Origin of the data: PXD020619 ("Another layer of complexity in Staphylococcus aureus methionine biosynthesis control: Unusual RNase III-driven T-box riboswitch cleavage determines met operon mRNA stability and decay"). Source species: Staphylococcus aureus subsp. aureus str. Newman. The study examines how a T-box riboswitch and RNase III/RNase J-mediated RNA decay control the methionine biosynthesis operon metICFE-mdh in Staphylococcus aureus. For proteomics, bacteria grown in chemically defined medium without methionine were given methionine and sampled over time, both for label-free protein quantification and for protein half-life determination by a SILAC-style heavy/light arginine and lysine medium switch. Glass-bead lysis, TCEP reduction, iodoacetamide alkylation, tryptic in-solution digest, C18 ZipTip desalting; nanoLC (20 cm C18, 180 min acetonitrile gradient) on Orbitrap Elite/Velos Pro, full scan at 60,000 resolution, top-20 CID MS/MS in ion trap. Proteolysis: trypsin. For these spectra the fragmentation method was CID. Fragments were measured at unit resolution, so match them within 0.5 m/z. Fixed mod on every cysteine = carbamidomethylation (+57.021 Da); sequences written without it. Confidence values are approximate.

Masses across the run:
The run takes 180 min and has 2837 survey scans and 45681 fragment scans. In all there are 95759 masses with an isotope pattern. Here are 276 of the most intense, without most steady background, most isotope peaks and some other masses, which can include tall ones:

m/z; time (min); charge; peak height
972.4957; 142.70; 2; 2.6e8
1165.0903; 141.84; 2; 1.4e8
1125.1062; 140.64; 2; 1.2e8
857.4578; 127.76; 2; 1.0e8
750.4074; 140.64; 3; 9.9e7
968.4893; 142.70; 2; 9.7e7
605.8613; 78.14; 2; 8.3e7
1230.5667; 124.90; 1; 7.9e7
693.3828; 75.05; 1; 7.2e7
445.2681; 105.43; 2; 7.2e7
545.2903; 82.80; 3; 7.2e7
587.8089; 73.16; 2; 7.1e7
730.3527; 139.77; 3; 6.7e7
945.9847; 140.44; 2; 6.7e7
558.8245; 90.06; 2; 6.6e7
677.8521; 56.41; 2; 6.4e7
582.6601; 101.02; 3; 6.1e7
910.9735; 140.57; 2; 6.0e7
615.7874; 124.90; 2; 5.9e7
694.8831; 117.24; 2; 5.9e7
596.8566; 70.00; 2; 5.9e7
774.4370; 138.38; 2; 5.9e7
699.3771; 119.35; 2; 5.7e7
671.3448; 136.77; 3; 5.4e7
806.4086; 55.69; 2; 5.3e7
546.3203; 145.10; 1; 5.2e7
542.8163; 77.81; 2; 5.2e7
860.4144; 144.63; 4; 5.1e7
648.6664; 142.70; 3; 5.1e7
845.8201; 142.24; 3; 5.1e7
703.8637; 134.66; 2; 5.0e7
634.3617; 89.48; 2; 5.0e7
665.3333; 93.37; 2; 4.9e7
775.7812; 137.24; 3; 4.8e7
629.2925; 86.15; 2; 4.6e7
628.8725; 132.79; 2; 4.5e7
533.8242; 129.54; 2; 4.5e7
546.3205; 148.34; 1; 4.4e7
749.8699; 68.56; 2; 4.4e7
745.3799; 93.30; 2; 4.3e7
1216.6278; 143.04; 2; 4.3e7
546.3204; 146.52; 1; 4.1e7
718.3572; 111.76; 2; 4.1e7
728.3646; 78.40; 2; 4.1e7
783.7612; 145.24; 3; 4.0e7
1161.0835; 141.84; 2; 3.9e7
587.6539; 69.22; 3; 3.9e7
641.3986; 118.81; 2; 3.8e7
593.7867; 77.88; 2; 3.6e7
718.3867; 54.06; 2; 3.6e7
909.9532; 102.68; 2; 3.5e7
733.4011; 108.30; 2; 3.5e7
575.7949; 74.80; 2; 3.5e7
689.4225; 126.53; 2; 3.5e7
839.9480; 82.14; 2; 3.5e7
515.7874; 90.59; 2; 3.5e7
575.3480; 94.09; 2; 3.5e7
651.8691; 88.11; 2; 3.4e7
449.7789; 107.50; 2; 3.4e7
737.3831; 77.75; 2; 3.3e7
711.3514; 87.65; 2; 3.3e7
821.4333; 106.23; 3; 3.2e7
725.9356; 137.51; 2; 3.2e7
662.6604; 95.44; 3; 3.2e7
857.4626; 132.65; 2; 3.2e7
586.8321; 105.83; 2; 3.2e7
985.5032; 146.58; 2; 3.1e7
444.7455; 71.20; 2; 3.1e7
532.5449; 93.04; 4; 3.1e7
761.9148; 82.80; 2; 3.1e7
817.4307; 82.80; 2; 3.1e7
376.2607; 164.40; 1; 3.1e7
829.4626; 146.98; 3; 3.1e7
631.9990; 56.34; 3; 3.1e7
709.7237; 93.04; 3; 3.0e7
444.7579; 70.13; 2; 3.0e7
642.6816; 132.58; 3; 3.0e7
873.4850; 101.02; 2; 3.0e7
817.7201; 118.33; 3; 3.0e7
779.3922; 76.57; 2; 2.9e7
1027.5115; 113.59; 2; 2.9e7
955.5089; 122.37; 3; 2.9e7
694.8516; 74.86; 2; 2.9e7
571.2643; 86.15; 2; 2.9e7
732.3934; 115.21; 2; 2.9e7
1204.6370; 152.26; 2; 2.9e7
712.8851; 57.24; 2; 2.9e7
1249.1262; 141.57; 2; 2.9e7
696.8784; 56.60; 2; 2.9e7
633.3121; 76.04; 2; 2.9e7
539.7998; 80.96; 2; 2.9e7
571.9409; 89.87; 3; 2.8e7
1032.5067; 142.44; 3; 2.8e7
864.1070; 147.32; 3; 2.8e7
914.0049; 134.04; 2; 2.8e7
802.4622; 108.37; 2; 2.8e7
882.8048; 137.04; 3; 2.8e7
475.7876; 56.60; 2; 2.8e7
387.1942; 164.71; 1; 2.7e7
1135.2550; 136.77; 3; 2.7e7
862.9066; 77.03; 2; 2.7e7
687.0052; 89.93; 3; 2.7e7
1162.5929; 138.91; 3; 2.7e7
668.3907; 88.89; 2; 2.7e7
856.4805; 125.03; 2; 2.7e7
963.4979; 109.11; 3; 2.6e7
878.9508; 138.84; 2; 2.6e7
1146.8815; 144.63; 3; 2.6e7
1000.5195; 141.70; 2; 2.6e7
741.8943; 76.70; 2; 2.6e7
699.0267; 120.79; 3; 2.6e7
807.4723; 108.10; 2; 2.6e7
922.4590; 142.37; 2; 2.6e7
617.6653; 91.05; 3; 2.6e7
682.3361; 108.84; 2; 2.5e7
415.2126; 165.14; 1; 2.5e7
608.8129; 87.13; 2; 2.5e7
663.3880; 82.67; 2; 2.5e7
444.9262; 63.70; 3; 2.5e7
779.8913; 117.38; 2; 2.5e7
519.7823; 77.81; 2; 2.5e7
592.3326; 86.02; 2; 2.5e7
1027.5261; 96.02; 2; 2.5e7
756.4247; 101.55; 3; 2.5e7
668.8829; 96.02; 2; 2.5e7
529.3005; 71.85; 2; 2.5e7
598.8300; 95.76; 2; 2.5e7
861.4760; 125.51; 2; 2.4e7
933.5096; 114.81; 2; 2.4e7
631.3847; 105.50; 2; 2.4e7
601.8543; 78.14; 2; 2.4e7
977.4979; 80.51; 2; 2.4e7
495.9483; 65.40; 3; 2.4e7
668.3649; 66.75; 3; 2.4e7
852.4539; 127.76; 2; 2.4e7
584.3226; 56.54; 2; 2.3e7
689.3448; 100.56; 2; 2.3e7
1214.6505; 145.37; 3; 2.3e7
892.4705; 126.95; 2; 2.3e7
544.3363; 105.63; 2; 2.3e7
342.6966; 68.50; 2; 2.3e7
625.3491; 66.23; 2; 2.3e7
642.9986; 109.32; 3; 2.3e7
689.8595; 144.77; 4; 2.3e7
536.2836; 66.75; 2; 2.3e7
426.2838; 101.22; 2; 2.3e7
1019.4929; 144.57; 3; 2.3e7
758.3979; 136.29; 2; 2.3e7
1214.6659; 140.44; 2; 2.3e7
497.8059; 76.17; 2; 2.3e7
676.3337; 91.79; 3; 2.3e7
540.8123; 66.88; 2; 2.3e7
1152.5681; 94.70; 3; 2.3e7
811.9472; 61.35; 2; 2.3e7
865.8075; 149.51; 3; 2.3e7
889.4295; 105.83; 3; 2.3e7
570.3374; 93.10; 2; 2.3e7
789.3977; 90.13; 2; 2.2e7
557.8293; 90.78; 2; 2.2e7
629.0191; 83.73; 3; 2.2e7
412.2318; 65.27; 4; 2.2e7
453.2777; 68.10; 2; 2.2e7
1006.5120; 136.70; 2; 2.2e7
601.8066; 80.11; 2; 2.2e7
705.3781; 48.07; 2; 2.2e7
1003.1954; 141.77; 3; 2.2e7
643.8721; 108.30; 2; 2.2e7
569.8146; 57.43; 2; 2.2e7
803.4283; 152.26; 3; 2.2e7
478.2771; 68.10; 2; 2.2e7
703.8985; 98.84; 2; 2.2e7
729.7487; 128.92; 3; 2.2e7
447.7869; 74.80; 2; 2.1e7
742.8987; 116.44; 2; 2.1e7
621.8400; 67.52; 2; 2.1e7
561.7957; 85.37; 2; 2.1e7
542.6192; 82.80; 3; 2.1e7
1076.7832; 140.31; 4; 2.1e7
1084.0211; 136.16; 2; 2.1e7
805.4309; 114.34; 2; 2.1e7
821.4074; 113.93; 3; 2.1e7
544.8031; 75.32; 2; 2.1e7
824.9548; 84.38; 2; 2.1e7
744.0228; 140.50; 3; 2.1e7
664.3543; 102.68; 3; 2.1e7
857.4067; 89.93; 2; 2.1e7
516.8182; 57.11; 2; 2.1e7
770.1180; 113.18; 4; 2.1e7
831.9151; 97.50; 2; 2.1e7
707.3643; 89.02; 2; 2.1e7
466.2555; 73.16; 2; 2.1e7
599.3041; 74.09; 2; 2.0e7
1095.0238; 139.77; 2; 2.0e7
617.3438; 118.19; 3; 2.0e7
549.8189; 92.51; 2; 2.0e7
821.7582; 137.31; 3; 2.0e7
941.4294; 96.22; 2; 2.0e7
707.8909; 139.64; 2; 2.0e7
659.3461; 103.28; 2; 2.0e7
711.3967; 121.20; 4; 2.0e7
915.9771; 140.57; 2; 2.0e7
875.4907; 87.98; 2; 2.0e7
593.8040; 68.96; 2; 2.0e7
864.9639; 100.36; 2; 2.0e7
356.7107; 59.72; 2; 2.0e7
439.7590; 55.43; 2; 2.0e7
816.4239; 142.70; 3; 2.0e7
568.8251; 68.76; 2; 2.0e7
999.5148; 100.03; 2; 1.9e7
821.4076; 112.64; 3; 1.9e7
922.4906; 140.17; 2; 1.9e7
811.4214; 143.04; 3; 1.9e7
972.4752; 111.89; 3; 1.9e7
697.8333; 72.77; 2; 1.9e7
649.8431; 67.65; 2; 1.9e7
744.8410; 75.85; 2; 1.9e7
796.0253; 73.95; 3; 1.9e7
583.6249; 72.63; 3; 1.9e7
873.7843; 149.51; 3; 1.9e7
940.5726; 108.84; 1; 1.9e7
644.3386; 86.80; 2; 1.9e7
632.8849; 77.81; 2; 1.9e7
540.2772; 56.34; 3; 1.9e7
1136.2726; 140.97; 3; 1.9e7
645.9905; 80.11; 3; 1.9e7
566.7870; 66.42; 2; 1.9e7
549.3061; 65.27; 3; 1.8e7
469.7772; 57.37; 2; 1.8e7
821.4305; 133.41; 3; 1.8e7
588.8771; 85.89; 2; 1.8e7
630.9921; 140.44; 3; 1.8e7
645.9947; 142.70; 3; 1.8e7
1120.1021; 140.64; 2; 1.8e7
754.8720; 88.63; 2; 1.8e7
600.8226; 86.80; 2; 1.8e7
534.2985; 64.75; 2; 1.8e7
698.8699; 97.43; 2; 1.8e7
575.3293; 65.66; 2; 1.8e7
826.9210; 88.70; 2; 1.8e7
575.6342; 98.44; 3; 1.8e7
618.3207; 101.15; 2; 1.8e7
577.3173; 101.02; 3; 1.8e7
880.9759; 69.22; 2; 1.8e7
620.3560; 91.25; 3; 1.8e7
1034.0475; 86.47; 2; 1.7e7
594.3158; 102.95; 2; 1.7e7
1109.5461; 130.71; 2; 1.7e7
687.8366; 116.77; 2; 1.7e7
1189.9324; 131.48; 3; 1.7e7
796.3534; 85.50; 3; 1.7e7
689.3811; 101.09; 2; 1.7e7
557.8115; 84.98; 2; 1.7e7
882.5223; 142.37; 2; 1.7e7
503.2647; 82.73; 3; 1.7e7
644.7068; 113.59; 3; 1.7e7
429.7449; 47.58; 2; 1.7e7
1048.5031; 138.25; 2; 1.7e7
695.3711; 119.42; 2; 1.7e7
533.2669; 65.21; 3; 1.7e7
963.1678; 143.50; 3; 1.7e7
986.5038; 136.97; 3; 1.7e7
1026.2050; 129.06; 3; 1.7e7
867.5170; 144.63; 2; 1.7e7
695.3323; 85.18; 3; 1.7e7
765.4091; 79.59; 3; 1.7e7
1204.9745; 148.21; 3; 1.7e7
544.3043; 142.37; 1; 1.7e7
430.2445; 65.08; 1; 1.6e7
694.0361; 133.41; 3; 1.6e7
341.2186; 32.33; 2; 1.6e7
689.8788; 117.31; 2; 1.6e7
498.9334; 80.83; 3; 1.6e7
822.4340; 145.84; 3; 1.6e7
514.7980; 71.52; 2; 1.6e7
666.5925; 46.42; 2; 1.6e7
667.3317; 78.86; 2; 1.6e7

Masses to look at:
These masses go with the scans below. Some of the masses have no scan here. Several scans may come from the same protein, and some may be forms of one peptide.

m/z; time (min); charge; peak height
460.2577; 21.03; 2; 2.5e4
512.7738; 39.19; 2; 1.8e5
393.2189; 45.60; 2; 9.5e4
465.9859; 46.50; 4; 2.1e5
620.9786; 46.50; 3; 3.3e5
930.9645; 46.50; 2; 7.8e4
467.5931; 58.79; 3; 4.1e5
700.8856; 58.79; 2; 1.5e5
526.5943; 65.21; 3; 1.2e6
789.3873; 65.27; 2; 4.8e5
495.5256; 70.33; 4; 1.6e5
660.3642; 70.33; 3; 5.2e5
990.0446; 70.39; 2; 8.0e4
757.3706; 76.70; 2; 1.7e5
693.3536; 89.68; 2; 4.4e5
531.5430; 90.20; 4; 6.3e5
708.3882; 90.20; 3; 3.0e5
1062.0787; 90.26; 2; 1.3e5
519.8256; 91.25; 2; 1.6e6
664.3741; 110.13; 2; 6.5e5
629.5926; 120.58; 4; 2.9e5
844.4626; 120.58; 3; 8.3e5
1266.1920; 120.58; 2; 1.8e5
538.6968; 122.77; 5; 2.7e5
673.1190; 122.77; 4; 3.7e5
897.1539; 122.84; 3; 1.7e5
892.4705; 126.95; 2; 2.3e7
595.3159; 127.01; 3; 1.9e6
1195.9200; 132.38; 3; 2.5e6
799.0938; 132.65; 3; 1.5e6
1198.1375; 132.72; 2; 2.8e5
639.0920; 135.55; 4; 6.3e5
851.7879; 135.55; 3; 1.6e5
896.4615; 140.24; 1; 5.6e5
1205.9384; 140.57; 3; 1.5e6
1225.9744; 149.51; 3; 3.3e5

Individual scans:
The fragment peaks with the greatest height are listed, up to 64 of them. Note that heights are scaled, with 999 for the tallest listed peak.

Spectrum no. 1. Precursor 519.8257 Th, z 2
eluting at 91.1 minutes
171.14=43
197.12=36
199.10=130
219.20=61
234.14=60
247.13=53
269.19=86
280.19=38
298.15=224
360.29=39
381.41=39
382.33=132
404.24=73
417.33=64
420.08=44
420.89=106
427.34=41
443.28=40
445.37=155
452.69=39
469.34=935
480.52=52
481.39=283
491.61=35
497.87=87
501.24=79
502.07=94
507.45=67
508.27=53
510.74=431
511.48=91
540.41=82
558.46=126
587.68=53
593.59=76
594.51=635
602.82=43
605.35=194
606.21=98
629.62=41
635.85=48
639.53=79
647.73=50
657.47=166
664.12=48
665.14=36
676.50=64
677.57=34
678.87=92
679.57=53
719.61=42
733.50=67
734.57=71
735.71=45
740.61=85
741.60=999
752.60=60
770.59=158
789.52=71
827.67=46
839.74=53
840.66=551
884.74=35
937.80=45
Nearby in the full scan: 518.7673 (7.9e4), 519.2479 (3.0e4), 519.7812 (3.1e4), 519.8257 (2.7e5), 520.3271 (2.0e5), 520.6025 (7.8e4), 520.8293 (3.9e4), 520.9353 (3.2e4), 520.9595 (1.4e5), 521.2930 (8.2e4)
Proposed peptide: TPVFLVLNK(+8)
Confidence: almost certain
Other possibilities: none
Source protein: GTPase Era (era, A6QHB0)
Peaks accounted for: 269.19 [y2] | 382.33 [y3] | 481.39 [y4] | 594.51 [y5] | 741.60 [y6] | 840.66 [y7] | 420.89 [y7^2] | 937.80 [y8] | 469.34 [y8^2] | 199.10 [b2] | 445.37 [b4] | 558.46 [b5] | 657.47 [b6] | 770.59 [b7] | 884.74 [b8] | 280.19 [b3-H2O] | 427.34 [b4-H2O] | 540.41 [b5-H2O] | 639.53 [b6-H2O] | 752.60 [b7-H2O] | 171.14 [a2] | 417.33 [a4] | 298.15 [b3 or y5^2] | 510.74 [prec-H2O^2]

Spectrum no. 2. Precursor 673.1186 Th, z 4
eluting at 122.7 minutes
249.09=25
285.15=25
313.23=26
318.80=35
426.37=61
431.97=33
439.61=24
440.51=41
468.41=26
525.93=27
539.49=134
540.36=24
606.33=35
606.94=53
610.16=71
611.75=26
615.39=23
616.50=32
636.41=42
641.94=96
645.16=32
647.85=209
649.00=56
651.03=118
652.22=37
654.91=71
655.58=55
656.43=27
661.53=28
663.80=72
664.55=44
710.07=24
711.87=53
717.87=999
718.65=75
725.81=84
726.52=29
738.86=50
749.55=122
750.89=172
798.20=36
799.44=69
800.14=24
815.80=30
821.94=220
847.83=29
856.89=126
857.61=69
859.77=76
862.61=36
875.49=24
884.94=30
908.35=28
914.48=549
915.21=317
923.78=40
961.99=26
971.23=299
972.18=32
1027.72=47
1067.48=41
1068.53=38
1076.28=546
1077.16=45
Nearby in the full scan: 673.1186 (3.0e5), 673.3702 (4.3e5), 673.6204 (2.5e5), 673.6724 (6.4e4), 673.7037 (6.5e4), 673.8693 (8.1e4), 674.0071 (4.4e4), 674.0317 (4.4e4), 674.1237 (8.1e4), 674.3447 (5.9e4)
Proposed peptide: ILAAAVPLLDDFDIELTEAHHNK(+8)K(+8)
Confidence: almost certain
Other possibilities: none
Source protein: 4-hydroxy-tetrahydrodipicolinate reductase (dapB, A6QGU7)
Peaks accounted for: 856.89 [y14^2] | 914.48 [y15^2] | 971.23 [y16^2] | 647.85 [y16^3] | 1027.72 [y17^2] | 1076.28 [y18^2] | 717.87 [y18^3] | 750.89 [y19^3] | 821.94 [y22^3] | 539.49 [b6] | 636.41 [b7] | 749.55 [b8] | 661.53 [y5-H2O] | 641.94 [y16-H2O^3] | 725.81 [y12^2 or b14-H2O^2] | 540.36 [b6 isotope]

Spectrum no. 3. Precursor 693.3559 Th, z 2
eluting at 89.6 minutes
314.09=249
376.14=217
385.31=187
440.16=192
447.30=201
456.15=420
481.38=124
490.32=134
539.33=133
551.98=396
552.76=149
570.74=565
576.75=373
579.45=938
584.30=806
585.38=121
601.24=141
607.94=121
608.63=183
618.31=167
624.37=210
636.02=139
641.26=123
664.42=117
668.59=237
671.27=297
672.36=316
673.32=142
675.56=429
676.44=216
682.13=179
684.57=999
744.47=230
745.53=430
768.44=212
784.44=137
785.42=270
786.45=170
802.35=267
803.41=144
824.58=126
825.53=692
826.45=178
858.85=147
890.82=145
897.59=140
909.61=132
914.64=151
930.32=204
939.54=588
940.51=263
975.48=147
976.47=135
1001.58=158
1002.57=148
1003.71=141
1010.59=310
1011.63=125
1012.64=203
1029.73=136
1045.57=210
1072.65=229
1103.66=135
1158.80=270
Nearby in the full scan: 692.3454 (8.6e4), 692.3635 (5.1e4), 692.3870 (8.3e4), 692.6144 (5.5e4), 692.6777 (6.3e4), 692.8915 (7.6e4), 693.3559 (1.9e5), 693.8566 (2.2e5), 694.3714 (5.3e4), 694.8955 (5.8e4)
Proposed peptide: DIFANGAIQAAER(+10)
Confidence: almost certain
Other possibilities: none
Source protein: 4-hydroxy-tetrahydrodipicolinate reductase (dapB, A6QGU7)
Peaks accounted for: 314.09 [y2] | 385.31 [y3] | 456.15 [y4] | 584.30 [y5] | 768.44 [y7] | 825.53 [y8] | 939.54 [y9] | 1010.59 [y10] | 579.45 [y11^2] | 636.02 [y12^2] | 376.14 [b3] | 447.30 [b4] | 618.31 [b6] | 802.35 [b8] | 930.32 [b9] | 1001.58 [b10] | 1072.65 [b11] | 601.24 [b6-NH3] | 671.27 [b7-H2O] | 784.44 [b8-H2O] | 785.42 [b8-NH3] | 684.57 [prec-H2O^2] | 585.38 [y5 isotope] | 786.45 [b8-NH3 isotope] | 803.41 [b8 isotope] | 826.45 [y8 isotope] | 940.51 [y9 isotope] | 1011.63 [y10 isotope]

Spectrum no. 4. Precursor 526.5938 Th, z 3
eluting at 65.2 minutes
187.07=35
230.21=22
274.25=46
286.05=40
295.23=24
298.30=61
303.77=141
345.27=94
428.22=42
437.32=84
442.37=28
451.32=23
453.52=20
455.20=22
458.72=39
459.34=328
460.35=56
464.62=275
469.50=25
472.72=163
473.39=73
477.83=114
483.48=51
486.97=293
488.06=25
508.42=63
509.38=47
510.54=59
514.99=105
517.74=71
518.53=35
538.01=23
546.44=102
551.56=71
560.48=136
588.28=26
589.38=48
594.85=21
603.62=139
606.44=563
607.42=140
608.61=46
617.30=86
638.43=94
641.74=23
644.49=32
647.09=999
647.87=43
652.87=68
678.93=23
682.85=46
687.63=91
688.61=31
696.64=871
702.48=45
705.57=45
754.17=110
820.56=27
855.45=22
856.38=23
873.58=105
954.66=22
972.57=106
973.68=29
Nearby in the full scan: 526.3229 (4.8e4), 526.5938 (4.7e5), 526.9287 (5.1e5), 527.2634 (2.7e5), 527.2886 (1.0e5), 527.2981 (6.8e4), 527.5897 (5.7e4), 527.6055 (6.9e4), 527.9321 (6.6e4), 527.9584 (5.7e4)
Proposed peptide: ADVSNRDDVFNAVR
Confidence: almost certain
Other possibilities: none
Source protein: Diacetyl reductase [(S)-acetoin forming] (butA, P66775)
Peaks accounted for: 274.25 [y2] | 345.27 [y3] | 459.34 [y4] | 230.21 [y4^2] | 606.44 [y5] | 303.77 [y5^2] | 705.57 [y6] | 820.56 [y7] | 546.44 [y9^2] | 603.62 [y10^2] | 647.09 [y11^2] | 696.64 [y12^2] | 464.62 [y12^3] | 754.17 [y13^2] | 187.07 [b2] | 873.58 [b8] | 437.32 [b8^2] | 972.57 [b9] | 486.97 [b9^2] | 560.48 [b10^2] | 617.30 [b11^2] | 652.87 [b12^2] | 702.48 [b13^2] | 589.38 [y5-NH3] | 687.63 [y12-H2O^2] | 855.45 [b8-H2O] | 856.38 [b8-NH3] | 477.83 [b9-H2O^2] | 460.35 [y4 isotope] | 607.42 [y5 isotope] | 973.68 [b9 isotope]

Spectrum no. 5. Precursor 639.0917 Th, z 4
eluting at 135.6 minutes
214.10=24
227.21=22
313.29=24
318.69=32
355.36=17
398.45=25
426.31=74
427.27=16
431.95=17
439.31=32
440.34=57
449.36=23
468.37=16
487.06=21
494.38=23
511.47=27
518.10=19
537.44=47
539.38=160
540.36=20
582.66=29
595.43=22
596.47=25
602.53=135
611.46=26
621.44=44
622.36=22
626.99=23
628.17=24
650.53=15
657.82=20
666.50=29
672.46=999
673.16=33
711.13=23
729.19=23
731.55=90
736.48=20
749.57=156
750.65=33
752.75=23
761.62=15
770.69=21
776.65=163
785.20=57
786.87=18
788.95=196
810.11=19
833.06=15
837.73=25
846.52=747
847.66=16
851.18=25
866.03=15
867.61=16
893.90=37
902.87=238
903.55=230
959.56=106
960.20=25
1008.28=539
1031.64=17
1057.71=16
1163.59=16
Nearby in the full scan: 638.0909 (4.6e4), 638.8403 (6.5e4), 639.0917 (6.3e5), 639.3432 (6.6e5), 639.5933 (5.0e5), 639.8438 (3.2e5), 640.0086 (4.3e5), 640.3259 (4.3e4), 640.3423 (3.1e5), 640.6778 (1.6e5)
Relative to scan 2, the neutral mass is about 136.11 Da lighter. Shared peaks include that scan's b6 and b8. Moved by the same mass, divided by the ion's charge: that scan's y14^2 to 788.95 (y13^2 here), y15^2 to 846.52 (y14^2 here), y16^2 to 902.87 (y15^2 here), y16^3 to 602.53 (y15^3 here), y18^2 to 1008.28 (y17^2 here).
Proposed peptide: ILAAAVPLLDDFDIELTEAHHNK(+8)
Confidence: almost certain
Other possibilities: none
Source protein: 4-hydroxy-tetrahydrodipicolinate reductase (dapB, A6QGU7)
Peaks accounted for: 788.95 [y13^2] | 846.52 [y14^2] | 902.87 [y15^2] | 602.53 [y15^3] | 1008.28 [y17^2] | 672.46 [y17^3] | 776.65 [y21^3] | 227.21 [b2] | 440.34 [b5] | 539.38 [b6] | 749.57 [b8] | 611.46 [b12-H2O^2] | 731.55 [y12^2 or b8-H2O] | 959.56 [y16^2 or b10-H2O] | 540.36 [b6 isotope] | 750.65 [b8 isotope]

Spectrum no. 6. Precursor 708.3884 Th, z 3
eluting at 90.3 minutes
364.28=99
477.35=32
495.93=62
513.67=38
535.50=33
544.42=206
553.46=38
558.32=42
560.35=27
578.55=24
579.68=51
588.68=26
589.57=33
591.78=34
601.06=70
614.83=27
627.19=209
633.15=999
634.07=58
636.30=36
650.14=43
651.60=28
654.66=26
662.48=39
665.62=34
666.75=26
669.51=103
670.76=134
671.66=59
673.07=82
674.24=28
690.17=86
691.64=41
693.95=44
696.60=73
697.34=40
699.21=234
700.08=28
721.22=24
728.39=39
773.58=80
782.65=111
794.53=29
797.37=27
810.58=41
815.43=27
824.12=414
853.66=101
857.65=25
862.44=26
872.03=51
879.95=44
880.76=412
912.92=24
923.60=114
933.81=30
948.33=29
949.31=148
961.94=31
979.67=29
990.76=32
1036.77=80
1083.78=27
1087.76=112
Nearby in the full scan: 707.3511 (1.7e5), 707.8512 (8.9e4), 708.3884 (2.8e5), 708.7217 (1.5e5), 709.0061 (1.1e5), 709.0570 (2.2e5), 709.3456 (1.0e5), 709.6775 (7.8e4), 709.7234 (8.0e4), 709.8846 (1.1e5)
Proposed peptide: ILHLTSEEIPHAIGVNVDR(+10)
Confidence: almost certain
Other possibilities: none
Source protein: GTPase Era (era, A6QHB0)
Peaks accounted for: 669.51 [y6] | 782.65 [y7] | 853.66 [y8] | 990.76 [y9] | 495.93 [y9^2] | 1087.76 [y10] | 544.42 [y10^2] | 601.06 [y11^2] | 773.58 [y14^2] | 824.12 [y15^2] | 880.76 [y16^2] | 949.31 [y17^2] | 633.15 [y17^3] | 364.28 [b3] | 578.55 [b5] | 794.53 [b7] | 923.60 [b8] | 1036.77 [b9] | 627.19 [b11-H2O^2 or y17-H2O^3]

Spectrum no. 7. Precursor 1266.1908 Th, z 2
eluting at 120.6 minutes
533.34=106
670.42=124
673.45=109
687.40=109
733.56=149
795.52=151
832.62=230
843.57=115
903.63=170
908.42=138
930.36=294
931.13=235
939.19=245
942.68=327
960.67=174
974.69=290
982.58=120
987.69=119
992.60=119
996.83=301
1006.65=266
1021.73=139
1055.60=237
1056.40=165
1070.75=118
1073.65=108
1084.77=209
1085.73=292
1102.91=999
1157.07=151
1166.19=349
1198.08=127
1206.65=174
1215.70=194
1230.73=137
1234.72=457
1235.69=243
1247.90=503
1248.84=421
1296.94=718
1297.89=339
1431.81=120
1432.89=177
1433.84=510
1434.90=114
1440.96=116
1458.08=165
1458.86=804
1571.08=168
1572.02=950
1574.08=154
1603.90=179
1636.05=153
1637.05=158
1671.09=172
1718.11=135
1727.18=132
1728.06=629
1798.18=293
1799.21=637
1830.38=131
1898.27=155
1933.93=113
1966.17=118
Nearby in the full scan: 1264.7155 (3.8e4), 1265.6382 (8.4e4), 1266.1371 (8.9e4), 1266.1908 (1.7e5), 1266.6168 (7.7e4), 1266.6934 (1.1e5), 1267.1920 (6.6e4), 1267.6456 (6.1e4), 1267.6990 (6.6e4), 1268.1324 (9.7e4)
Proposed peptide: TVYGVNVAGVLWGIQAAHEQFK(+8)K(+8)
Confidence: almost certain
Other possibilities: none
Source protein: Diacetyl reductase [(S)-acetoin forming] (butA, P66775)
Peaks accounted for: 832.62 [y6] | 903.63 [y7] | 974.69 [y8] | 1102.91 [y9] | 1458.86 [y12] | 1572.02 [y13] | 1671.09 [y14] | 1728.06 [y15] | 1799.21 [y16] | 1898.27 [y17] | 1006.65 [y18^2] | 1166.19 [y21^2] | 733.56 [b7] | 960.67 [b10] | 1073.65 [b11] | 1966.17 [b19] | 1085.73 [y9-NH3] | 843.57 [b9-H2O] | 942.68 [b10-H2O] | 1084.77 [y20^2 or y9-H2O] | 1215.70 [y10 or y22^2]

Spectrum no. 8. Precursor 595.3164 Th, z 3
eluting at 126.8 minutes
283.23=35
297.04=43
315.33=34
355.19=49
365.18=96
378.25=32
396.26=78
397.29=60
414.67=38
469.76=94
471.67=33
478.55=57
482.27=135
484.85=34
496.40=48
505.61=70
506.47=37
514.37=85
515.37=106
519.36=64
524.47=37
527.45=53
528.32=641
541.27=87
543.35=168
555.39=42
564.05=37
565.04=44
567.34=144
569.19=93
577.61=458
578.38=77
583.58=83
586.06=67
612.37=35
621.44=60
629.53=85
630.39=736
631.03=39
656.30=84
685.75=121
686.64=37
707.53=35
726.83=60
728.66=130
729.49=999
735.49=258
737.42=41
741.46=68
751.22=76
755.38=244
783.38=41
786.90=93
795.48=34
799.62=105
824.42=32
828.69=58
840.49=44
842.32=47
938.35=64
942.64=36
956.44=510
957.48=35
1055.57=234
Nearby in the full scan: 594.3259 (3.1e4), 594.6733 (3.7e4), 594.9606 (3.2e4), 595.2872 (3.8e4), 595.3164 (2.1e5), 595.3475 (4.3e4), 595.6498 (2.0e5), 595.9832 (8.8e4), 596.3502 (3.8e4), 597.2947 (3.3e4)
Proposed peptide: VSQPEDVSNVVSFLAGK(+8)
Confidence: almost certain
Other possibilities: none
Source protein: Diacetyl reductase [(S)-acetoin forming] (butA, P66775)
Peaks accounted for: 283.23 [y3] | 396.26 [y4] | 543.35 [y5] | 630.39 [y6] | 729.49 [y7] | 365.18 [y7^2] | 942.64 [y9] | 515.37 [y10^2] | 565.04 [y11^2] | 735.49 [y14^2] | 799.62 [y15^2] | 541.27 [b5] | 656.30 [b6] | 755.38 [b7] | 842.32 [b8] | 956.44 [b9] | 1055.57 [b10] | 528.32 [b10^2] | 577.61 [b11^2] | 621.44 [b12^2] | 786.90 [b15^2] | 737.42 [b7-H2O] | 824.42 [b8-H2O] | 469.76 [b9-H2O^2] | 685.75 [b13-H2O^2] | 957.48 [b9 isotope]

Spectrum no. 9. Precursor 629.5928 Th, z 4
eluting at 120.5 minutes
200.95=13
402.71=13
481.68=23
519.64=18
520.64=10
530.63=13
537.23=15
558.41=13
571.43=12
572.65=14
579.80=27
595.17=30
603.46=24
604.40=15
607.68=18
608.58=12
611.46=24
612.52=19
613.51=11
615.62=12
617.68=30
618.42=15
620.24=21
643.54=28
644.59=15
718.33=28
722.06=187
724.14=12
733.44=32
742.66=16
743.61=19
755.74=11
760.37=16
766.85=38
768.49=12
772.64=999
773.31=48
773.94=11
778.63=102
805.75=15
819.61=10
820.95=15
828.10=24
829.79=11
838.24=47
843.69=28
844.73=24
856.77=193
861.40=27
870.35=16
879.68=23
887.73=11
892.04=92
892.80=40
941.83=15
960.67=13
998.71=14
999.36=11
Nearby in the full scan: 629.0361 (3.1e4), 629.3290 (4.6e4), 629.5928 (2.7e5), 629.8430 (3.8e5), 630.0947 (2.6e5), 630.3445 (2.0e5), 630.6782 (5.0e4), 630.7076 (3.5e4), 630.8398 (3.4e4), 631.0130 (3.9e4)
Proposed peptide: TVYGVNVAGVLWGIQAAHEQFKK
Confidence: almost certain
Other possibilities: none
Source protein: Diacetyl reductase [(S)-acetoin forming] (butA, P66775)
Peaks accounted for: 722.06 [y12^2] | 481.68 [y12^3] | 778.63 [y13^2] | 828.10 [y14^2] | 856.77 [y15^2] | 892.04 [y16^2] | 595.17 [y16^3] | 718.33 [y20^3] | 772.64 [y21^3] | 733.44 [b7] | 861.40 [b9]

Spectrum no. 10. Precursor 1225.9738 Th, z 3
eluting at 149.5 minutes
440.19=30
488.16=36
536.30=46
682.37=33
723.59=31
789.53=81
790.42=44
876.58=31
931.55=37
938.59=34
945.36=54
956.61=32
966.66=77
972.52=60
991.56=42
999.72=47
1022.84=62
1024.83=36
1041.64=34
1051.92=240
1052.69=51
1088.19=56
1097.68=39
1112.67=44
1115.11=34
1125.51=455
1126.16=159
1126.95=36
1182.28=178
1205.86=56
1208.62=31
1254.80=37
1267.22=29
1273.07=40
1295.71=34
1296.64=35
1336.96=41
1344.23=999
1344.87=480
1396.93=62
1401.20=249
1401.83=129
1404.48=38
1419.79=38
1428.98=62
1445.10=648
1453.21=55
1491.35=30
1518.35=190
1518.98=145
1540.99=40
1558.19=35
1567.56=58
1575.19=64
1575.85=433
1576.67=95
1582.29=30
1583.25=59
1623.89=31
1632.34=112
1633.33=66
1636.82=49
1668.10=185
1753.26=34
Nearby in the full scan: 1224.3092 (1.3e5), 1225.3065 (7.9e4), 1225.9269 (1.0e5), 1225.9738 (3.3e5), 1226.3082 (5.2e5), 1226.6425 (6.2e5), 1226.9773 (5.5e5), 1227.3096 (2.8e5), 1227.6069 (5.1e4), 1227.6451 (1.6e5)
Proposed peptide: GADVAIDFSNPNLLFPLLDEDFHLPLVVATTGEK(+8)
Confidence: highly likely
Other possibilities: none
Source protein: 4-hydroxy-tetrahydrodipicolinate reductase (dapB, A6QGU7)
Peaks accounted for: 1022.84 [y10] | 1273.07 [y12] | 1051.92 [y19^2] | 1125.51 [y20^2] | 1344.23 [y24^2] | 1401.20 [y25^2] | 1632.34 [y29^2] | 789.53 [b8] | 876.58 [b9] | 1567.56 [b29^2] | 1401.83 [y13-H2O] | 790.42 [b8 isotope]

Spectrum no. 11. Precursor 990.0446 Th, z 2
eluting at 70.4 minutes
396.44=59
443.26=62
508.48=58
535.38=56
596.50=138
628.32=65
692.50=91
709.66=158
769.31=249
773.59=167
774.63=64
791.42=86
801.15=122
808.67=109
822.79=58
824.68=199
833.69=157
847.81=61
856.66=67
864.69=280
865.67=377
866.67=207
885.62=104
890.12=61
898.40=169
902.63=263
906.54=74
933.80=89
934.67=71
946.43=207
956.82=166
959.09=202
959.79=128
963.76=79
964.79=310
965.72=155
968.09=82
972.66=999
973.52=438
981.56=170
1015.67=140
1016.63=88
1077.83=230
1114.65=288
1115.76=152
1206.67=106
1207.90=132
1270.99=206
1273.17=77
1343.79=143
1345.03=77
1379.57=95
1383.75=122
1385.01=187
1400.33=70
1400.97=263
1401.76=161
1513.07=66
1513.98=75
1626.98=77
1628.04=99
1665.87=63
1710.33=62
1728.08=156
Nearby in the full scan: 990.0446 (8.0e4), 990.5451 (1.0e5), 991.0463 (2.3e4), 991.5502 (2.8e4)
Proposed peptide: LAEEK(+8)GHEIVGVIENTPK(+8)
Confidence: almost certain
Other possibilities: none
Source protein: 4-hydroxy-tetrahydrodipicolinate reductase (dapB, A6QGU7)
Peaks accounted for: 596.50 [y5] | 709.66 [y6] | 808.67 [y7] | 865.67 [y8] | 964.79 [y9] | 1077.83 [y10] | 1343.79 [y12] | 1400.97 [y13] | 769.31 [y14^2] | 833.69 [y15^2] | 898.40 [y16^2] | 933.80 [y17^2] | 443.26 [b4] | 773.59 [b7] | 902.63 [b8] | 1015.67 [b9] | 508.48 [b9^2] | 1114.65 [b10] | 1270.99 [b12] | 1513.07 [b14] | 1626.98 [b15] | 1728.08 [b16] | 864.69 [b16^2] | 824.68 [y15-H2O^2] | 885.62 [b8-NH3] | 774.63 [b7 isotope] | 866.67 [y8 isotope] | 965.72 [y9 isotope] | 1016.63 [b9 isotope] | 1115.76 [b10 isotope] | 1513.98 [b14 isotope]

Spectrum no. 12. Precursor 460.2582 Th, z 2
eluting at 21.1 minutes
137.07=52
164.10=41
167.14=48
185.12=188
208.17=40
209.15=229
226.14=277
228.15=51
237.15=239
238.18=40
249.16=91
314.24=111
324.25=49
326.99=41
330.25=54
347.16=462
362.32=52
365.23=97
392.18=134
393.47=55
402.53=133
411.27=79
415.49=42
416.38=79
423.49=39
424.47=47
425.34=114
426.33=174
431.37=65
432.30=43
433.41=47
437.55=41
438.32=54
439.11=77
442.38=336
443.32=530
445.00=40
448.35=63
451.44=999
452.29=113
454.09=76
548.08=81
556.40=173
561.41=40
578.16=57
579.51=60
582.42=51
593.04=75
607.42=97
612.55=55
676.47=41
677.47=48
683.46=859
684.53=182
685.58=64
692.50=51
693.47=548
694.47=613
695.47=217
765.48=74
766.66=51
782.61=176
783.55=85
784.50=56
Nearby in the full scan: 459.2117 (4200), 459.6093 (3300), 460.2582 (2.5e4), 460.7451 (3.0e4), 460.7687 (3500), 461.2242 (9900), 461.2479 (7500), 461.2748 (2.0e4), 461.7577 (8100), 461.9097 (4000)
Proposed peptide: HVTLQDAK(+8)
Confidence: almost certain
Other possibilities: none
Source protein: Replication-associated recombination protein A (NWMN_1529, A0A0H3KD45)
Peaks accounted for: 226.14 [y2] | 582.42 [y5] | 683.46 [y6] | 782.61 [y7] | 392.18 [y7^2] | 237.15 [b2] | 579.51 [b5] | 694.47 [b6] | 208.17 [y2-H2O] | 324.25 [y3-NH3] | 433.41 [b4-H2O] | 561.41 [b5-H2O] | 676.47 [b6-H2O] | 677.47 [b6-NH3] | 209.15 [a2 or y2-NH3] | 684.53 [y6 isotope] | 695.47 [b6 isotope] | 783.55 [y7 isotope]

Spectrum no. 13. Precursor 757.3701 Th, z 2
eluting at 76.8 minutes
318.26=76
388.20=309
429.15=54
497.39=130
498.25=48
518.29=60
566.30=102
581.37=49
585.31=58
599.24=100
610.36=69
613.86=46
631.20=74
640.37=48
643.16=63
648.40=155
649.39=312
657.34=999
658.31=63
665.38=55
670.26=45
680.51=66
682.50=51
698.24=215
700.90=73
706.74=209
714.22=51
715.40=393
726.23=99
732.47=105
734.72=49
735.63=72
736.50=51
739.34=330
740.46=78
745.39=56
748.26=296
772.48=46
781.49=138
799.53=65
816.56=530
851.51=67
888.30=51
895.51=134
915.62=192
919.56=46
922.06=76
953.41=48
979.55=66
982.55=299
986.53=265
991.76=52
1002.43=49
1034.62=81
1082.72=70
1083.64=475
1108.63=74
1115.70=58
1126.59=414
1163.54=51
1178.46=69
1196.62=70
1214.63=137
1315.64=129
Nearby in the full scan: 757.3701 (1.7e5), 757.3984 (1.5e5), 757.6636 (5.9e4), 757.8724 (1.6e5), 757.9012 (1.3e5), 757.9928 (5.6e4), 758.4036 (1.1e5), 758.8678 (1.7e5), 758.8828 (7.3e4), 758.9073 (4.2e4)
Proposed peptide: TPTMTSYTLAEYK(+8)
Confidence: about even
Other possibilities: TPTMTSYTIAEYK(+8) (about even)
Leucine and isoleucine cannot be told apart here.
Source protein: Activator of Hsp90 ATPase homologue 1/2-like C-terminal domain-containing protein (NWMN_2305, A0A0H3KEU4)
Peaks accounted for (first sequence): 318.26 [y2] | 518.29 [y4] | 732.47 [y6] | 895.51 [y7] | 982.55 [y8] | 1083.64 [y9] | 1214.63 [y10] | 1315.64 [y11] | 706.74 [y12^2] | 715.40 [y6-NH3] | 649.39 [y11-H2O^2] | 748.26 [prec-H2O^2]

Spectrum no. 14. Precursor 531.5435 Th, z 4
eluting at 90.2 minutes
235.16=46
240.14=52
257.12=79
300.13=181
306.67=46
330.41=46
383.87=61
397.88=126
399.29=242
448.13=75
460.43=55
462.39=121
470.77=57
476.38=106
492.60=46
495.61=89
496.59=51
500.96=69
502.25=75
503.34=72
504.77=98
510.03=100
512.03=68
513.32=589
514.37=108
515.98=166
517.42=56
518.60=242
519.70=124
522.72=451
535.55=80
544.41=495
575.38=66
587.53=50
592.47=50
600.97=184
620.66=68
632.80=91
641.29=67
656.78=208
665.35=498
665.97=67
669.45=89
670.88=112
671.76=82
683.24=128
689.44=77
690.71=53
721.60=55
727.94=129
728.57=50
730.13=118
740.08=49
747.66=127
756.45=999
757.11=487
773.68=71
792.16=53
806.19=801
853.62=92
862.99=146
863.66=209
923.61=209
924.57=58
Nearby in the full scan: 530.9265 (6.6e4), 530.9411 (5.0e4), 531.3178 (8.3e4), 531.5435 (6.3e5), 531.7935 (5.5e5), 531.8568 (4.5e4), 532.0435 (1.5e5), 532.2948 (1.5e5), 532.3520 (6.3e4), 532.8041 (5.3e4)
The same neutral mass as scan 6, in a different charge state and at about the same time. Recurring here: that scan's b8, y6, y8, y10^2, y11^2 and y14^2.
Proposed peptide: ILHLTSEEIPHAIGVNVDR(+10)
Confidence: almost certain
Other possibilities: none
Source protein: GTPase Era (era, A6QHB0)
Peaks accounted for: 300.13 [y2] | 399.29 [y3] | 513.32 [y4] | 669.45 [y6] | 853.62 [y8] | 544.41 [y10^2] | 600.97 [y11^2] | 730.13 [y13^2] | 773.68 [y14^2] | 397.88 [b7^2] | 923.61 [b8] | 462.39 [b8^2] | 727.94 [b13^2] | 756.45 [b14^2] | 504.77 [b14^3] | 806.19 [b15^2] | 862.99 [b16^2] | 535.55 [y10-H2O^2] | 747.66 [b14-H2O^2] | 665.35 [b6 or y12^2] | 514.37 [y4 isotope] | 924.57 [b8 isotope]

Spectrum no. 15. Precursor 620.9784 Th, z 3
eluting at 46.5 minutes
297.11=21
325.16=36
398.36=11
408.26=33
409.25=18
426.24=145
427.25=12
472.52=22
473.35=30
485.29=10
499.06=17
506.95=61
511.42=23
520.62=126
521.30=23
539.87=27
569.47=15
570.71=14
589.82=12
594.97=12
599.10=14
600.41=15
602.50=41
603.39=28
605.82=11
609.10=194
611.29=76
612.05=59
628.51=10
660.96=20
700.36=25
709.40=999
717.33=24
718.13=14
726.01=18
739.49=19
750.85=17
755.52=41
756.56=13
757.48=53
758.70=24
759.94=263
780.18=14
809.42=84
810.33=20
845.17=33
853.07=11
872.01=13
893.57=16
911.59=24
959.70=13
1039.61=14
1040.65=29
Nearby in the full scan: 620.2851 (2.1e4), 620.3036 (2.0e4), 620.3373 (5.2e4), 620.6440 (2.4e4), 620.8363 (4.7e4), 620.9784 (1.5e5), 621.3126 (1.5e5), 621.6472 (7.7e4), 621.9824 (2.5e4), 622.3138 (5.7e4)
Proposed peptide: ENVTPVYDR(+10)HELNEK(+8)
Confidence: almost certain
Other possibilities: none
Source protein: 4-hydroxy-tetrahydrodipicolinate reductase (dapB, A6QGU7)
Peaks accounted for: 511.42 [y4] | 472.52 [y7^2] | 709.40 [y11^2] | 473.35 [y11^3] | 759.94 [y12^2] | 809.42 [y13^2] | 700.36 [y11-H2O^2] | 325.16 [b3-H2O] | 426.24 [b4-H2O] | 520.62 [y8-H2O^2 or b13-H2O^3] | 427.25 [b4-H2O isotope]

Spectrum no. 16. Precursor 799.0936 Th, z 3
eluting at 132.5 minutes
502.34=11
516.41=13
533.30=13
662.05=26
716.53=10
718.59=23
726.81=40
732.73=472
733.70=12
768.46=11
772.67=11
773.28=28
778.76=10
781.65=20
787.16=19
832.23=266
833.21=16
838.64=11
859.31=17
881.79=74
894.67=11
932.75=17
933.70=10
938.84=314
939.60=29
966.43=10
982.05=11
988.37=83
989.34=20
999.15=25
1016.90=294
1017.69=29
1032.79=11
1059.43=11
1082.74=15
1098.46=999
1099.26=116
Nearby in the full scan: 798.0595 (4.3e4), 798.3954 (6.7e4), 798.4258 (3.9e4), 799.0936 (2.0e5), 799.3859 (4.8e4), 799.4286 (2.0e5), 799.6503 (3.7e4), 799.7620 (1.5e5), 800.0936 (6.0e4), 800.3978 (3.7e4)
Compared with scan 9, the neutral mass is about 120.08 Da lighter. Moved by the same mass, divided by the ion's charge: that scan's y12^2 to 662.05 (y11^2 here), y13^2 to 718.59 (y12^2 here), y16^2 to 832.23 (y15^2 here), y21^3 to 732.73 (y20^3 here).
Proposed peptide: TVYGVNVAGVLWGIQAAHEQFK(+8)
Confidence: highly likely
Other possibilities: none
Source protein: Diacetyl reductase [(S)-acetoin forming] (butA, P66775)
Peaks accounted for: 662.05 [y11^2] | 718.59 [y12^2] | 832.23 [y15^2] | 881.79 [y16^2] | 938.84 [y17^2] | 988.37 [y18^2] | 1016.90 [y19^2] | 1098.46 [y20^2] | 732.73 [y20^3]

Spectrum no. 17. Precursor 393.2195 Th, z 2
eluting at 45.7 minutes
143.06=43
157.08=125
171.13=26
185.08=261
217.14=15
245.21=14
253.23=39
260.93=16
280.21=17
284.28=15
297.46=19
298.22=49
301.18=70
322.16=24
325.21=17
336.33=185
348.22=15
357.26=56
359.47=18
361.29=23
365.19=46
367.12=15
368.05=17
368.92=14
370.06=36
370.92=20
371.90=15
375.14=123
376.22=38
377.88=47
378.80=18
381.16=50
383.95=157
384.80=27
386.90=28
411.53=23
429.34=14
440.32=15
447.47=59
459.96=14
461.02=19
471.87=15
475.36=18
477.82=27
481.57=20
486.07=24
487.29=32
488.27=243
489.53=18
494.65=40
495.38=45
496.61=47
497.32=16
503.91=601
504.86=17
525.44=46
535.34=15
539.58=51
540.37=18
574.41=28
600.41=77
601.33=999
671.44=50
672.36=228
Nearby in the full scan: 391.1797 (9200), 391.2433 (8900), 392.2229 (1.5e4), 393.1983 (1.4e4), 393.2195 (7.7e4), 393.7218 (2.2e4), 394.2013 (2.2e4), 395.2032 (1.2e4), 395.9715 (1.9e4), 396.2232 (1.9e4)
Proposed peptide: IAIMSDK(+8)
Confidence: highly likely
Other possibilities: none
Source protein: GTPase Era (era, A6QHB0)
Peaks accounted for: 357.26 [y3] | 488.27 [y4] | 601.33 [y5] | 301.18 [y5^2] | 672.36 [y6] | 185.08 [b2] | 298.22 [b3] | 253.23 [y2-NH3] | 157.08 [a2] | 383.95 [prec-H2O^2]

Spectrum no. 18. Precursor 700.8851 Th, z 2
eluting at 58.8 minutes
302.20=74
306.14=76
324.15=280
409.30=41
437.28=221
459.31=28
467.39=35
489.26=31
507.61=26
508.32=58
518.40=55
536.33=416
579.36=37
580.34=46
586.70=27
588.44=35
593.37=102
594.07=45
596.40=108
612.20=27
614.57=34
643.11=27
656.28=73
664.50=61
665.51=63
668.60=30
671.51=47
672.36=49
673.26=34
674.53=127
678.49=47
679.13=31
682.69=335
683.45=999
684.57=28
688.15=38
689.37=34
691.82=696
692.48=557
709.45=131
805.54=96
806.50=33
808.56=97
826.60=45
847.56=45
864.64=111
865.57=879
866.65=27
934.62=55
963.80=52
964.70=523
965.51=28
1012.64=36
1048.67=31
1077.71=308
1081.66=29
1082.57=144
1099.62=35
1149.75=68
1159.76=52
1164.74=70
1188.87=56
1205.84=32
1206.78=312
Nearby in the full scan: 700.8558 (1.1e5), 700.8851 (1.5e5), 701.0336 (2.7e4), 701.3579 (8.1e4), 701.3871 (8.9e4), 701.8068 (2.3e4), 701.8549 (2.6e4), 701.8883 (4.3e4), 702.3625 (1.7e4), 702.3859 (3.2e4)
Relative to scan 11, this peptide measures about 578.32 Da lighter. The peaks in common include that scan's y5, y6, y7, y8, y9 and y10. Shifted by that mass: scan 11's b8 to 324.15 (b3 here), b9 to 437.28 (b4 here), b10 to 536.33 (b5 here), b14 to 934.62 (b9 here), b15 to 1048.67 (b10 here).
Proposed peptide: GHEIVGVIENTPK(+8)
Confidence: almost certain
Other possibilities: none
Source protein: 4-hydroxy-tetrahydrodipicolinate reductase (dapB, A6QGU7)
Peaks accounted for: 467.39 [y4] | 596.40 [y5] | 709.45 [y6] | 808.56 [y7] | 865.57 [y8] | 964.70 [y9] | 1077.71 [y10] | 1206.78 [y11] | 324.15 [b3] | 437.28 [b4] | 536.33 [b5] | 593.37 [b6] | 805.54 [b8] | 934.62 [b9] | 1048.67 [b10] | 1149.75 [b11] | 579.36 [y5-NH3] | 847.56 [y8-H2O] | 306.14 [b3-H2O] | 518.40 [b5-H2O] | 674.53 [b7-H2O] | 409.30 [a4] | 508.32 [a5] | 664.50 [a7] | 691.82 [prec-H2O^2] | 806.50 [b8 isotope] | 866.65 [y8 isotope] | 965.51 [y9 isotope]

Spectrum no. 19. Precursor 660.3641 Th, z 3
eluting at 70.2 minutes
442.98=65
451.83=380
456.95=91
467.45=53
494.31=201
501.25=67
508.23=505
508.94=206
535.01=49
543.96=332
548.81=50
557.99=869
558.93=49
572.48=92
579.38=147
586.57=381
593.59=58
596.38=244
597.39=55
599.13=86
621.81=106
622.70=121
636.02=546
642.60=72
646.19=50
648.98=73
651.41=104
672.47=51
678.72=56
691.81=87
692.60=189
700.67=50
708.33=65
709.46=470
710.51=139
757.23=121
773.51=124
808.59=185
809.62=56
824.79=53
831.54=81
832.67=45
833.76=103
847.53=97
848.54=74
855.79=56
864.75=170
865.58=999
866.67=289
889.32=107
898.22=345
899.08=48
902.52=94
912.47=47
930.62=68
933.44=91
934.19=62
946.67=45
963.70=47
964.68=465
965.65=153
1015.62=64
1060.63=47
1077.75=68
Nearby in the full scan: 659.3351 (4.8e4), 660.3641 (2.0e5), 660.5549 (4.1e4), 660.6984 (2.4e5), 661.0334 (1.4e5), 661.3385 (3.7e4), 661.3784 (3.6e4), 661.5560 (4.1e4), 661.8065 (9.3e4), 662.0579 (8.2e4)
Same neutral mass as scan 11, in a different charge state and at about the same time. Recurring here: that scan's y6, y7, y8, y9, y10, y15^2, y16^2 and y17^2.
Proposed peptide: LAEEK(+8)GHEIVGVIENTPK(+8)
Confidence: almost certain
Other possibilities: none
Source protein: 4-hydroxy-tetrahydrodipicolinate reductase (dapB, A6QGU7)
Peaks accounted for: 467.45 [y4] | 596.38 [y5] | 709.46 [y6] | 808.59 [y7] | 865.58 [y8] | 964.68 [y9] | 1077.75 [y10] | 672.47 [y12^2] | 833.76 [y15^2] | 898.22 [y16^2] | 599.13 [y16^3] | 933.44 [y17^2] | 579.38 [b5] | 773.51 [b7] | 902.52 [b8] | 451.83 [b8^2] | 1015.62 [b9] | 508.23 [b9^2] | 557.99 [b10^2] | 586.57 [b11^2] | 636.02 [b12^2] | 757.23 [b14^2] | 864.75 [b16^2] | 847.53 [y8-H2O] | 597.39 [y5 isotope] | 710.51 [y6 isotope] | 809.62 [y7 isotope] | 866.67 [y8 isotope] | 965.65 [y9 isotope]

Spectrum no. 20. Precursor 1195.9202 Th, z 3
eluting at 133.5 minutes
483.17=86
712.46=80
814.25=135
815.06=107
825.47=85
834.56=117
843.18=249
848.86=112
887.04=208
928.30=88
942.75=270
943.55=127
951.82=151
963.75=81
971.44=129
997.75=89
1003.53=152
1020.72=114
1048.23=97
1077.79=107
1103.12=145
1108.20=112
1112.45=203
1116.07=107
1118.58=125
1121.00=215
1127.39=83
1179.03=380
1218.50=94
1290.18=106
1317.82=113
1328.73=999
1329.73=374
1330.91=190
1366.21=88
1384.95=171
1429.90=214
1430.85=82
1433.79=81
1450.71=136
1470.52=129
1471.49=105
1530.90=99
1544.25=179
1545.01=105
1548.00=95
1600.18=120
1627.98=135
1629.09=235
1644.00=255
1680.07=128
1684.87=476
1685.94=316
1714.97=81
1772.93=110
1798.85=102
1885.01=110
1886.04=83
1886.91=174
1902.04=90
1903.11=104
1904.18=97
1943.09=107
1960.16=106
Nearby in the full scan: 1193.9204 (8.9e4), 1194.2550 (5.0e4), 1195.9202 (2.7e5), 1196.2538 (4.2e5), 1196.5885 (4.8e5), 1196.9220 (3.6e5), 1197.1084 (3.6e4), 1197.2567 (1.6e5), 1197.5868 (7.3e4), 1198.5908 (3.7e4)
Proposed peptide: QTAAQFGDFHVMVNNAGLGPTTPIDTITEEQFK(+8)
Confidence: highly likely
Other possibilities: none
Source protein: Diacetyl reductase [(S)-acetoin forming] (butA, P66775)
Peaks accounted for: 1003.53 [y8] | 1118.58 [y9] | 1328.73 [y11] | 1429.90 [y12] | 1530.90 [y13] | 1627.98 [y14] | 1684.87 [y15] | 843.18 [y15^2] | 928.30 [y17^2] | 963.75 [y18^2] | 1020.72 [y19^2] | 1077.79 [y20^2] | 1127.39 [y21^2] | 1470.52 [y27^2] | 1544.25 [y28^2] | 1902.04 [b18] | 951.82 [b18^2] | 483.17 [b5-NH3] | 1329.73 [y11 isotope] | 1430.85 [y12 isotope] | 1685.94 [y15 isotope] | 1903.11 [b18 isotope]

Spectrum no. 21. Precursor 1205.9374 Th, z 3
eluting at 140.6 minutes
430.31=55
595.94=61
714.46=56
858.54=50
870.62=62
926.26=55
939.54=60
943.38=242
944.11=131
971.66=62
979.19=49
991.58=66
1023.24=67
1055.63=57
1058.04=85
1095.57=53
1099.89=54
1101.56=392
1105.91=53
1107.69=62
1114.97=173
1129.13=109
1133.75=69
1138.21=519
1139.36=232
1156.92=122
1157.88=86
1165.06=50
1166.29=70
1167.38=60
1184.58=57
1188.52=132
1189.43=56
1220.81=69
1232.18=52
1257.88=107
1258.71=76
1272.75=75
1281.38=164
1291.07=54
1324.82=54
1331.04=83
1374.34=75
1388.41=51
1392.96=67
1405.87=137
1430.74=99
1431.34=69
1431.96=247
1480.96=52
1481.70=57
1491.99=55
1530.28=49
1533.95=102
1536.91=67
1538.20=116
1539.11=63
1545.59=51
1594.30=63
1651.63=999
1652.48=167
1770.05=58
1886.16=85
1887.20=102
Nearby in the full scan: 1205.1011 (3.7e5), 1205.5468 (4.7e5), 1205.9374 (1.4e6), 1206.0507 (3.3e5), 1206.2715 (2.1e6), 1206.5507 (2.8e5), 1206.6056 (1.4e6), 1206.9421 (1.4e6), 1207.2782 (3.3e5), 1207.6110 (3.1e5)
Compared with scan 8, the neutral mass is about 1831.86 Da heavier. Shared peaks include that scan's b10. Shifted by that mass, divided by the ion's charge: scan 8's y7^2 to 1281.38 (y24^2 here), y10^2 to 1431.34 (y27^2 here), y11^2 to 1480.96 (y28^2 here), y14^2 to 1651.63 (y31^2 here).
Proposed peptide: VSQPEDVSNVVSFLAGK(+8)DSDYITGQTIIVDGGMR(+10)
Confidence: almost certain
Other possibilities: none
Source protein: Diacetyl reductase [(S)-acetoin forming] (butA, P66775)
Peaks accounted for: 430.31 [y4] | 870.62 [y8] | 971.66 [y9] | 1099.89 [y10] | 1156.92 [y11] | 1257.88 [y12] | 1533.95 [y14] | 926.26 [y17^2] | 1058.04 [y20^2] | 1188.52 [y22^2] | 1281.38 [y24^2] | 1331.04 [y25^2] | 1431.34 [y27^2] | 1480.96 [y28^2] | 1538.20 [y29^2] | 1651.63 [y31^2] | 1101.56 [y31^3] | 1055.63 [b10] | 1105.91 [y21-H2O^2] | 1138.21 [y32-H2O^3] | 939.54 [b9-NH3] | 1114.97 [y21^2 or b21-H2O^2] | 1157.88 [y11 isotope] | 1258.71 [y12 isotope]

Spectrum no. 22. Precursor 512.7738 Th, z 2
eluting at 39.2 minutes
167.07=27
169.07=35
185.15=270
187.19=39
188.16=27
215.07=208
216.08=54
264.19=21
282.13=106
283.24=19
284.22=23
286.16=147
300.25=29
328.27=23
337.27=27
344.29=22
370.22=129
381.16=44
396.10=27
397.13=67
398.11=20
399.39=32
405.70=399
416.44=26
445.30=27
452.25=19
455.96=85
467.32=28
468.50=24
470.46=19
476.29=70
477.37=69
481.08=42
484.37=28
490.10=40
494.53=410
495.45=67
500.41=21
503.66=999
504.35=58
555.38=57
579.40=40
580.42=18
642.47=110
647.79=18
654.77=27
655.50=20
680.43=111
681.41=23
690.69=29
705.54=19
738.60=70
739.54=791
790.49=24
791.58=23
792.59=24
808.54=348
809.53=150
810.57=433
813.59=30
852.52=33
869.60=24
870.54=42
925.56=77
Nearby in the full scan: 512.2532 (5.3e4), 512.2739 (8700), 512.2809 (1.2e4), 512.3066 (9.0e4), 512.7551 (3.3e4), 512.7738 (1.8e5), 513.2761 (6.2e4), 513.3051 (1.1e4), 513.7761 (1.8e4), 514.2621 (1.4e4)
Proposed peptide: VDAPSGTLEK(+8)
Confidence: almost certain
Other possibilities: none
Source protein: 4-hydroxy-tetrahydrodipicolinate reductase (dapB, A6QGU7)
Peaks accounted for: 284.22 [y2] | 555.38 [y5] | 642.47 [y6] | 739.54 [y7] | 370.22 [y7^2] | 810.57 [y8] | 405.70 [y8^2] | 925.56 [y9] | 215.07 [b2] | 286.16 [b3] | 870.54 [b9] | 792.59 [y8-H2O] | 452.25 [b5-H2O] | 852.52 [b9-H2O] | 187.19 [a2] | 503.66 [prec-H2O^2]

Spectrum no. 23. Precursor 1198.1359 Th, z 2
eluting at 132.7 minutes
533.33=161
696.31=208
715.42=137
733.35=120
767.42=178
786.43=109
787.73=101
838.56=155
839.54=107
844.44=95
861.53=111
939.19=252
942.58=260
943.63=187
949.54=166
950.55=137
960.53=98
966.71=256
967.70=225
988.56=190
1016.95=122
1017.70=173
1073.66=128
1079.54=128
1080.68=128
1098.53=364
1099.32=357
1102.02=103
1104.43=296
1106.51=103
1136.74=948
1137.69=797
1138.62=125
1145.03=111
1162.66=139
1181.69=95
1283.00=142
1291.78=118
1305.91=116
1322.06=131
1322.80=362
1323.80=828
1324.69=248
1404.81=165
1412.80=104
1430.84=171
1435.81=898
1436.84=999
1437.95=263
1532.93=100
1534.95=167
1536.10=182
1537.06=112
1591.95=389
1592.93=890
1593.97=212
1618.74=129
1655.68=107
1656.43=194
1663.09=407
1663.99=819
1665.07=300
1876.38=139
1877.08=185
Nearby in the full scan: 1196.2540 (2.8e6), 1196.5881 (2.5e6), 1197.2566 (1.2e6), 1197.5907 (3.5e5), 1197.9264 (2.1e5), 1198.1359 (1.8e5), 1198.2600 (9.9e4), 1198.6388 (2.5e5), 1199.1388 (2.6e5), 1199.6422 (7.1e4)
Relative to scan 7, this peptide measures about 136.11 Da lighter. Shared peaks include scan 7's b7, b10 and b11. Moved by the same mass: scan 7's y6 to 696.31 (y5 here), y7 to 767.42 (y6 here), y8 to 838.56 (y7 here), y9 to 966.71 (y8 here), y12 to 1322.80 (y11 here).
Proposed peptide: TVYGVNVAGVLWGIQAAHEQFK(+8)
Confidence: almost certain
Other possibilities: none
Source protein: Diacetyl reductase [(S)-acetoin forming] (butA, P66775)
Peaks accounted for: 696.31 [y5] | 767.42 [y6] | 838.56 [y7] | 966.71 [y8] | 1079.54 [y9] | 1136.74 [y10] | 1322.80 [y11] | 1435.81 [y12] | 1534.95 [y13] | 1591.95 [y14] | 1663.09 [y15] | 1016.95 [y19^2] | 1098.53 [y20^2] | 733.35 [b7] | 861.53 [b9] | 960.53 [b10] | 1073.66 [b11] | 949.54 [y8-NH3] | 715.42 [b7-H2O] | 786.43 [b8-H2O] | 844.44 [b9-NH3] | 942.58 [b10-H2O] | 1412.80 [b14-NH3] | 787.73 [y14-H2O^2 or b8-NH3] | 839.54 [y7 isotope] | 1137.69 [y10 isotope] | 1436.84 [y12 isotope] | 1536.10 [y13 isotope]

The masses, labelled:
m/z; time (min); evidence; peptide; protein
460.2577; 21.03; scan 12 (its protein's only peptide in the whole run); HVTLQDAK(+8); Replication-associated recombination protein A (A0A0H3KD45) (rests on one peptide)
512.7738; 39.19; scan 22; VDAPSGTLEK(+8); dapB
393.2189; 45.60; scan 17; IAIMSDK(+8); era
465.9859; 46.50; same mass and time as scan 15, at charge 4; ENVTPVYDR(+10)HELNEK(+8); dapB
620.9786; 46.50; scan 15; ENVTPVYDR(+10)HELNEK(+8); dapB
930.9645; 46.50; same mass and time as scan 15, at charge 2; ENVTPVYDR(+10)HELNEK(+8); dapB
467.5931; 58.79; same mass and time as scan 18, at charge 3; GHEIVGVIENTPK(+8); dapB
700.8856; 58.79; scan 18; GHEIVGVIENTPK(+8); dapB
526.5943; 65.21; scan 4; ADVSNRDDVFNAVR; butA
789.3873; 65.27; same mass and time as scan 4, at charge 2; ADVSNRDDVFNAVR; butA
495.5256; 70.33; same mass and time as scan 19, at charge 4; LAEEK(+8)GHEIVGVIENTPK(+8); dapB
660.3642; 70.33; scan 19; LAEEK(+8)GHEIVGVIENTPK(+8); dapB
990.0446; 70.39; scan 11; LAEEK(+8)GHEIVGVIENTPK(+8); dapB
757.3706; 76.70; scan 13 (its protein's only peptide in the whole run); TPTMTSYTLAEYK(+8) (I or L uncertain); Activator of Hsp90 ATPase homologue 1/2-like C-terminal domain-containing protein (A0A0H3KEU4) (rests on one peptide)
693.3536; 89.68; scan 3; DIFANGAIQAAER(+10); dapB
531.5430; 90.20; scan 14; ILHLTSEEIPHAIGVNVDR(+10); era
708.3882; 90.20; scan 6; ILHLTSEEIPHAIGVNVDR(+10); era
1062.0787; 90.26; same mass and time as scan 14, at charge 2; ILHLTSEEIPHAIGVNVDR(+10); era
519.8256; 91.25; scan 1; TPVFLVLNK(+8); era
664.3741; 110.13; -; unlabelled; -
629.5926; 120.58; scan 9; TVYGVNVAGVLWGIQAAHEQFKK; butA
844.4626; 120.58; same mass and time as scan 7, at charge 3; TVYGVNVAGVLWGIQAAHEQFK(+8)K(+8); butA
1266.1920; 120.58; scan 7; TVYGVNVAGVLWGIQAAHEQFK(+8)K(+8); butA
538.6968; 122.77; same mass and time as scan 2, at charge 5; ILAAAVPLLDDFDIELTEAHHNK(+8)K(+8); dapB
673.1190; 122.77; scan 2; ILAAAVPLLDDFDIELTEAHHNK(+8)K(+8); dapB
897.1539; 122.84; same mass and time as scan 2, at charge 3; ILAAAVPLLDDFDIELTEAHHNK(+8)K(+8); dapB
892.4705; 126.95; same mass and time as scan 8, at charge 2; VSQPEDVSNVVSFLAGK(+8); butA
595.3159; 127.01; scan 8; VSQPEDVSNVVSFLAGK(+8); butA
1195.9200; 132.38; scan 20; QTAAQFGDFHVMVNNAGLGPTTPIDTITEEQFK(+8); butA
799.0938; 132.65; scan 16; TVYGVNVAGVLWGIQAAHEQFK(+8); butA
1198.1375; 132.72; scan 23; TVYGVNVAGVLWGIQAAHEQFK(+8); butA
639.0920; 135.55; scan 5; ILAAAVPLLDDFDIELTEAHHNK(+8); dapB
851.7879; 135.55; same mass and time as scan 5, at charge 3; ILAAAVPLLDDFDIELTEAHHNK(+8); dapB
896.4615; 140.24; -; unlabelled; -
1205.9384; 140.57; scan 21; VSQPEDVSNVVSFLAGK(+8)DSDYITGQTIIVDGGMR(+10); butA
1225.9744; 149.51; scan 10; GADVAIDFSNPNLLFPLLDEDFHLPLVVATTGEK(+8); dapB

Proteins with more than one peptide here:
- Scans 1, 6, 14 and 17: 3 peptides of GTPase Era (era, A6QHB0). These scans cover residues 31-37, 115-123 and 199-217 of its 299 residues.
- Scans 2, 3, 5, 10, 11, 15, 18, 19 and 22: 8 peptides of 4-hydroxy-tetrahydrodipicolinate reductase (dapB, A6QGU7). These scans cover residues 18-35, 51-84, 116-149, 159-173 and 214-226 of its 240 residues.
- Scans 4, 7, 8, 9, 16, 20, 21 and 23: 6 peptides of Diacetyl reductase [(S)-acetoin forming] (butA, P66775). These scans cover residues 60-129 and 223-256 of its 258 residues.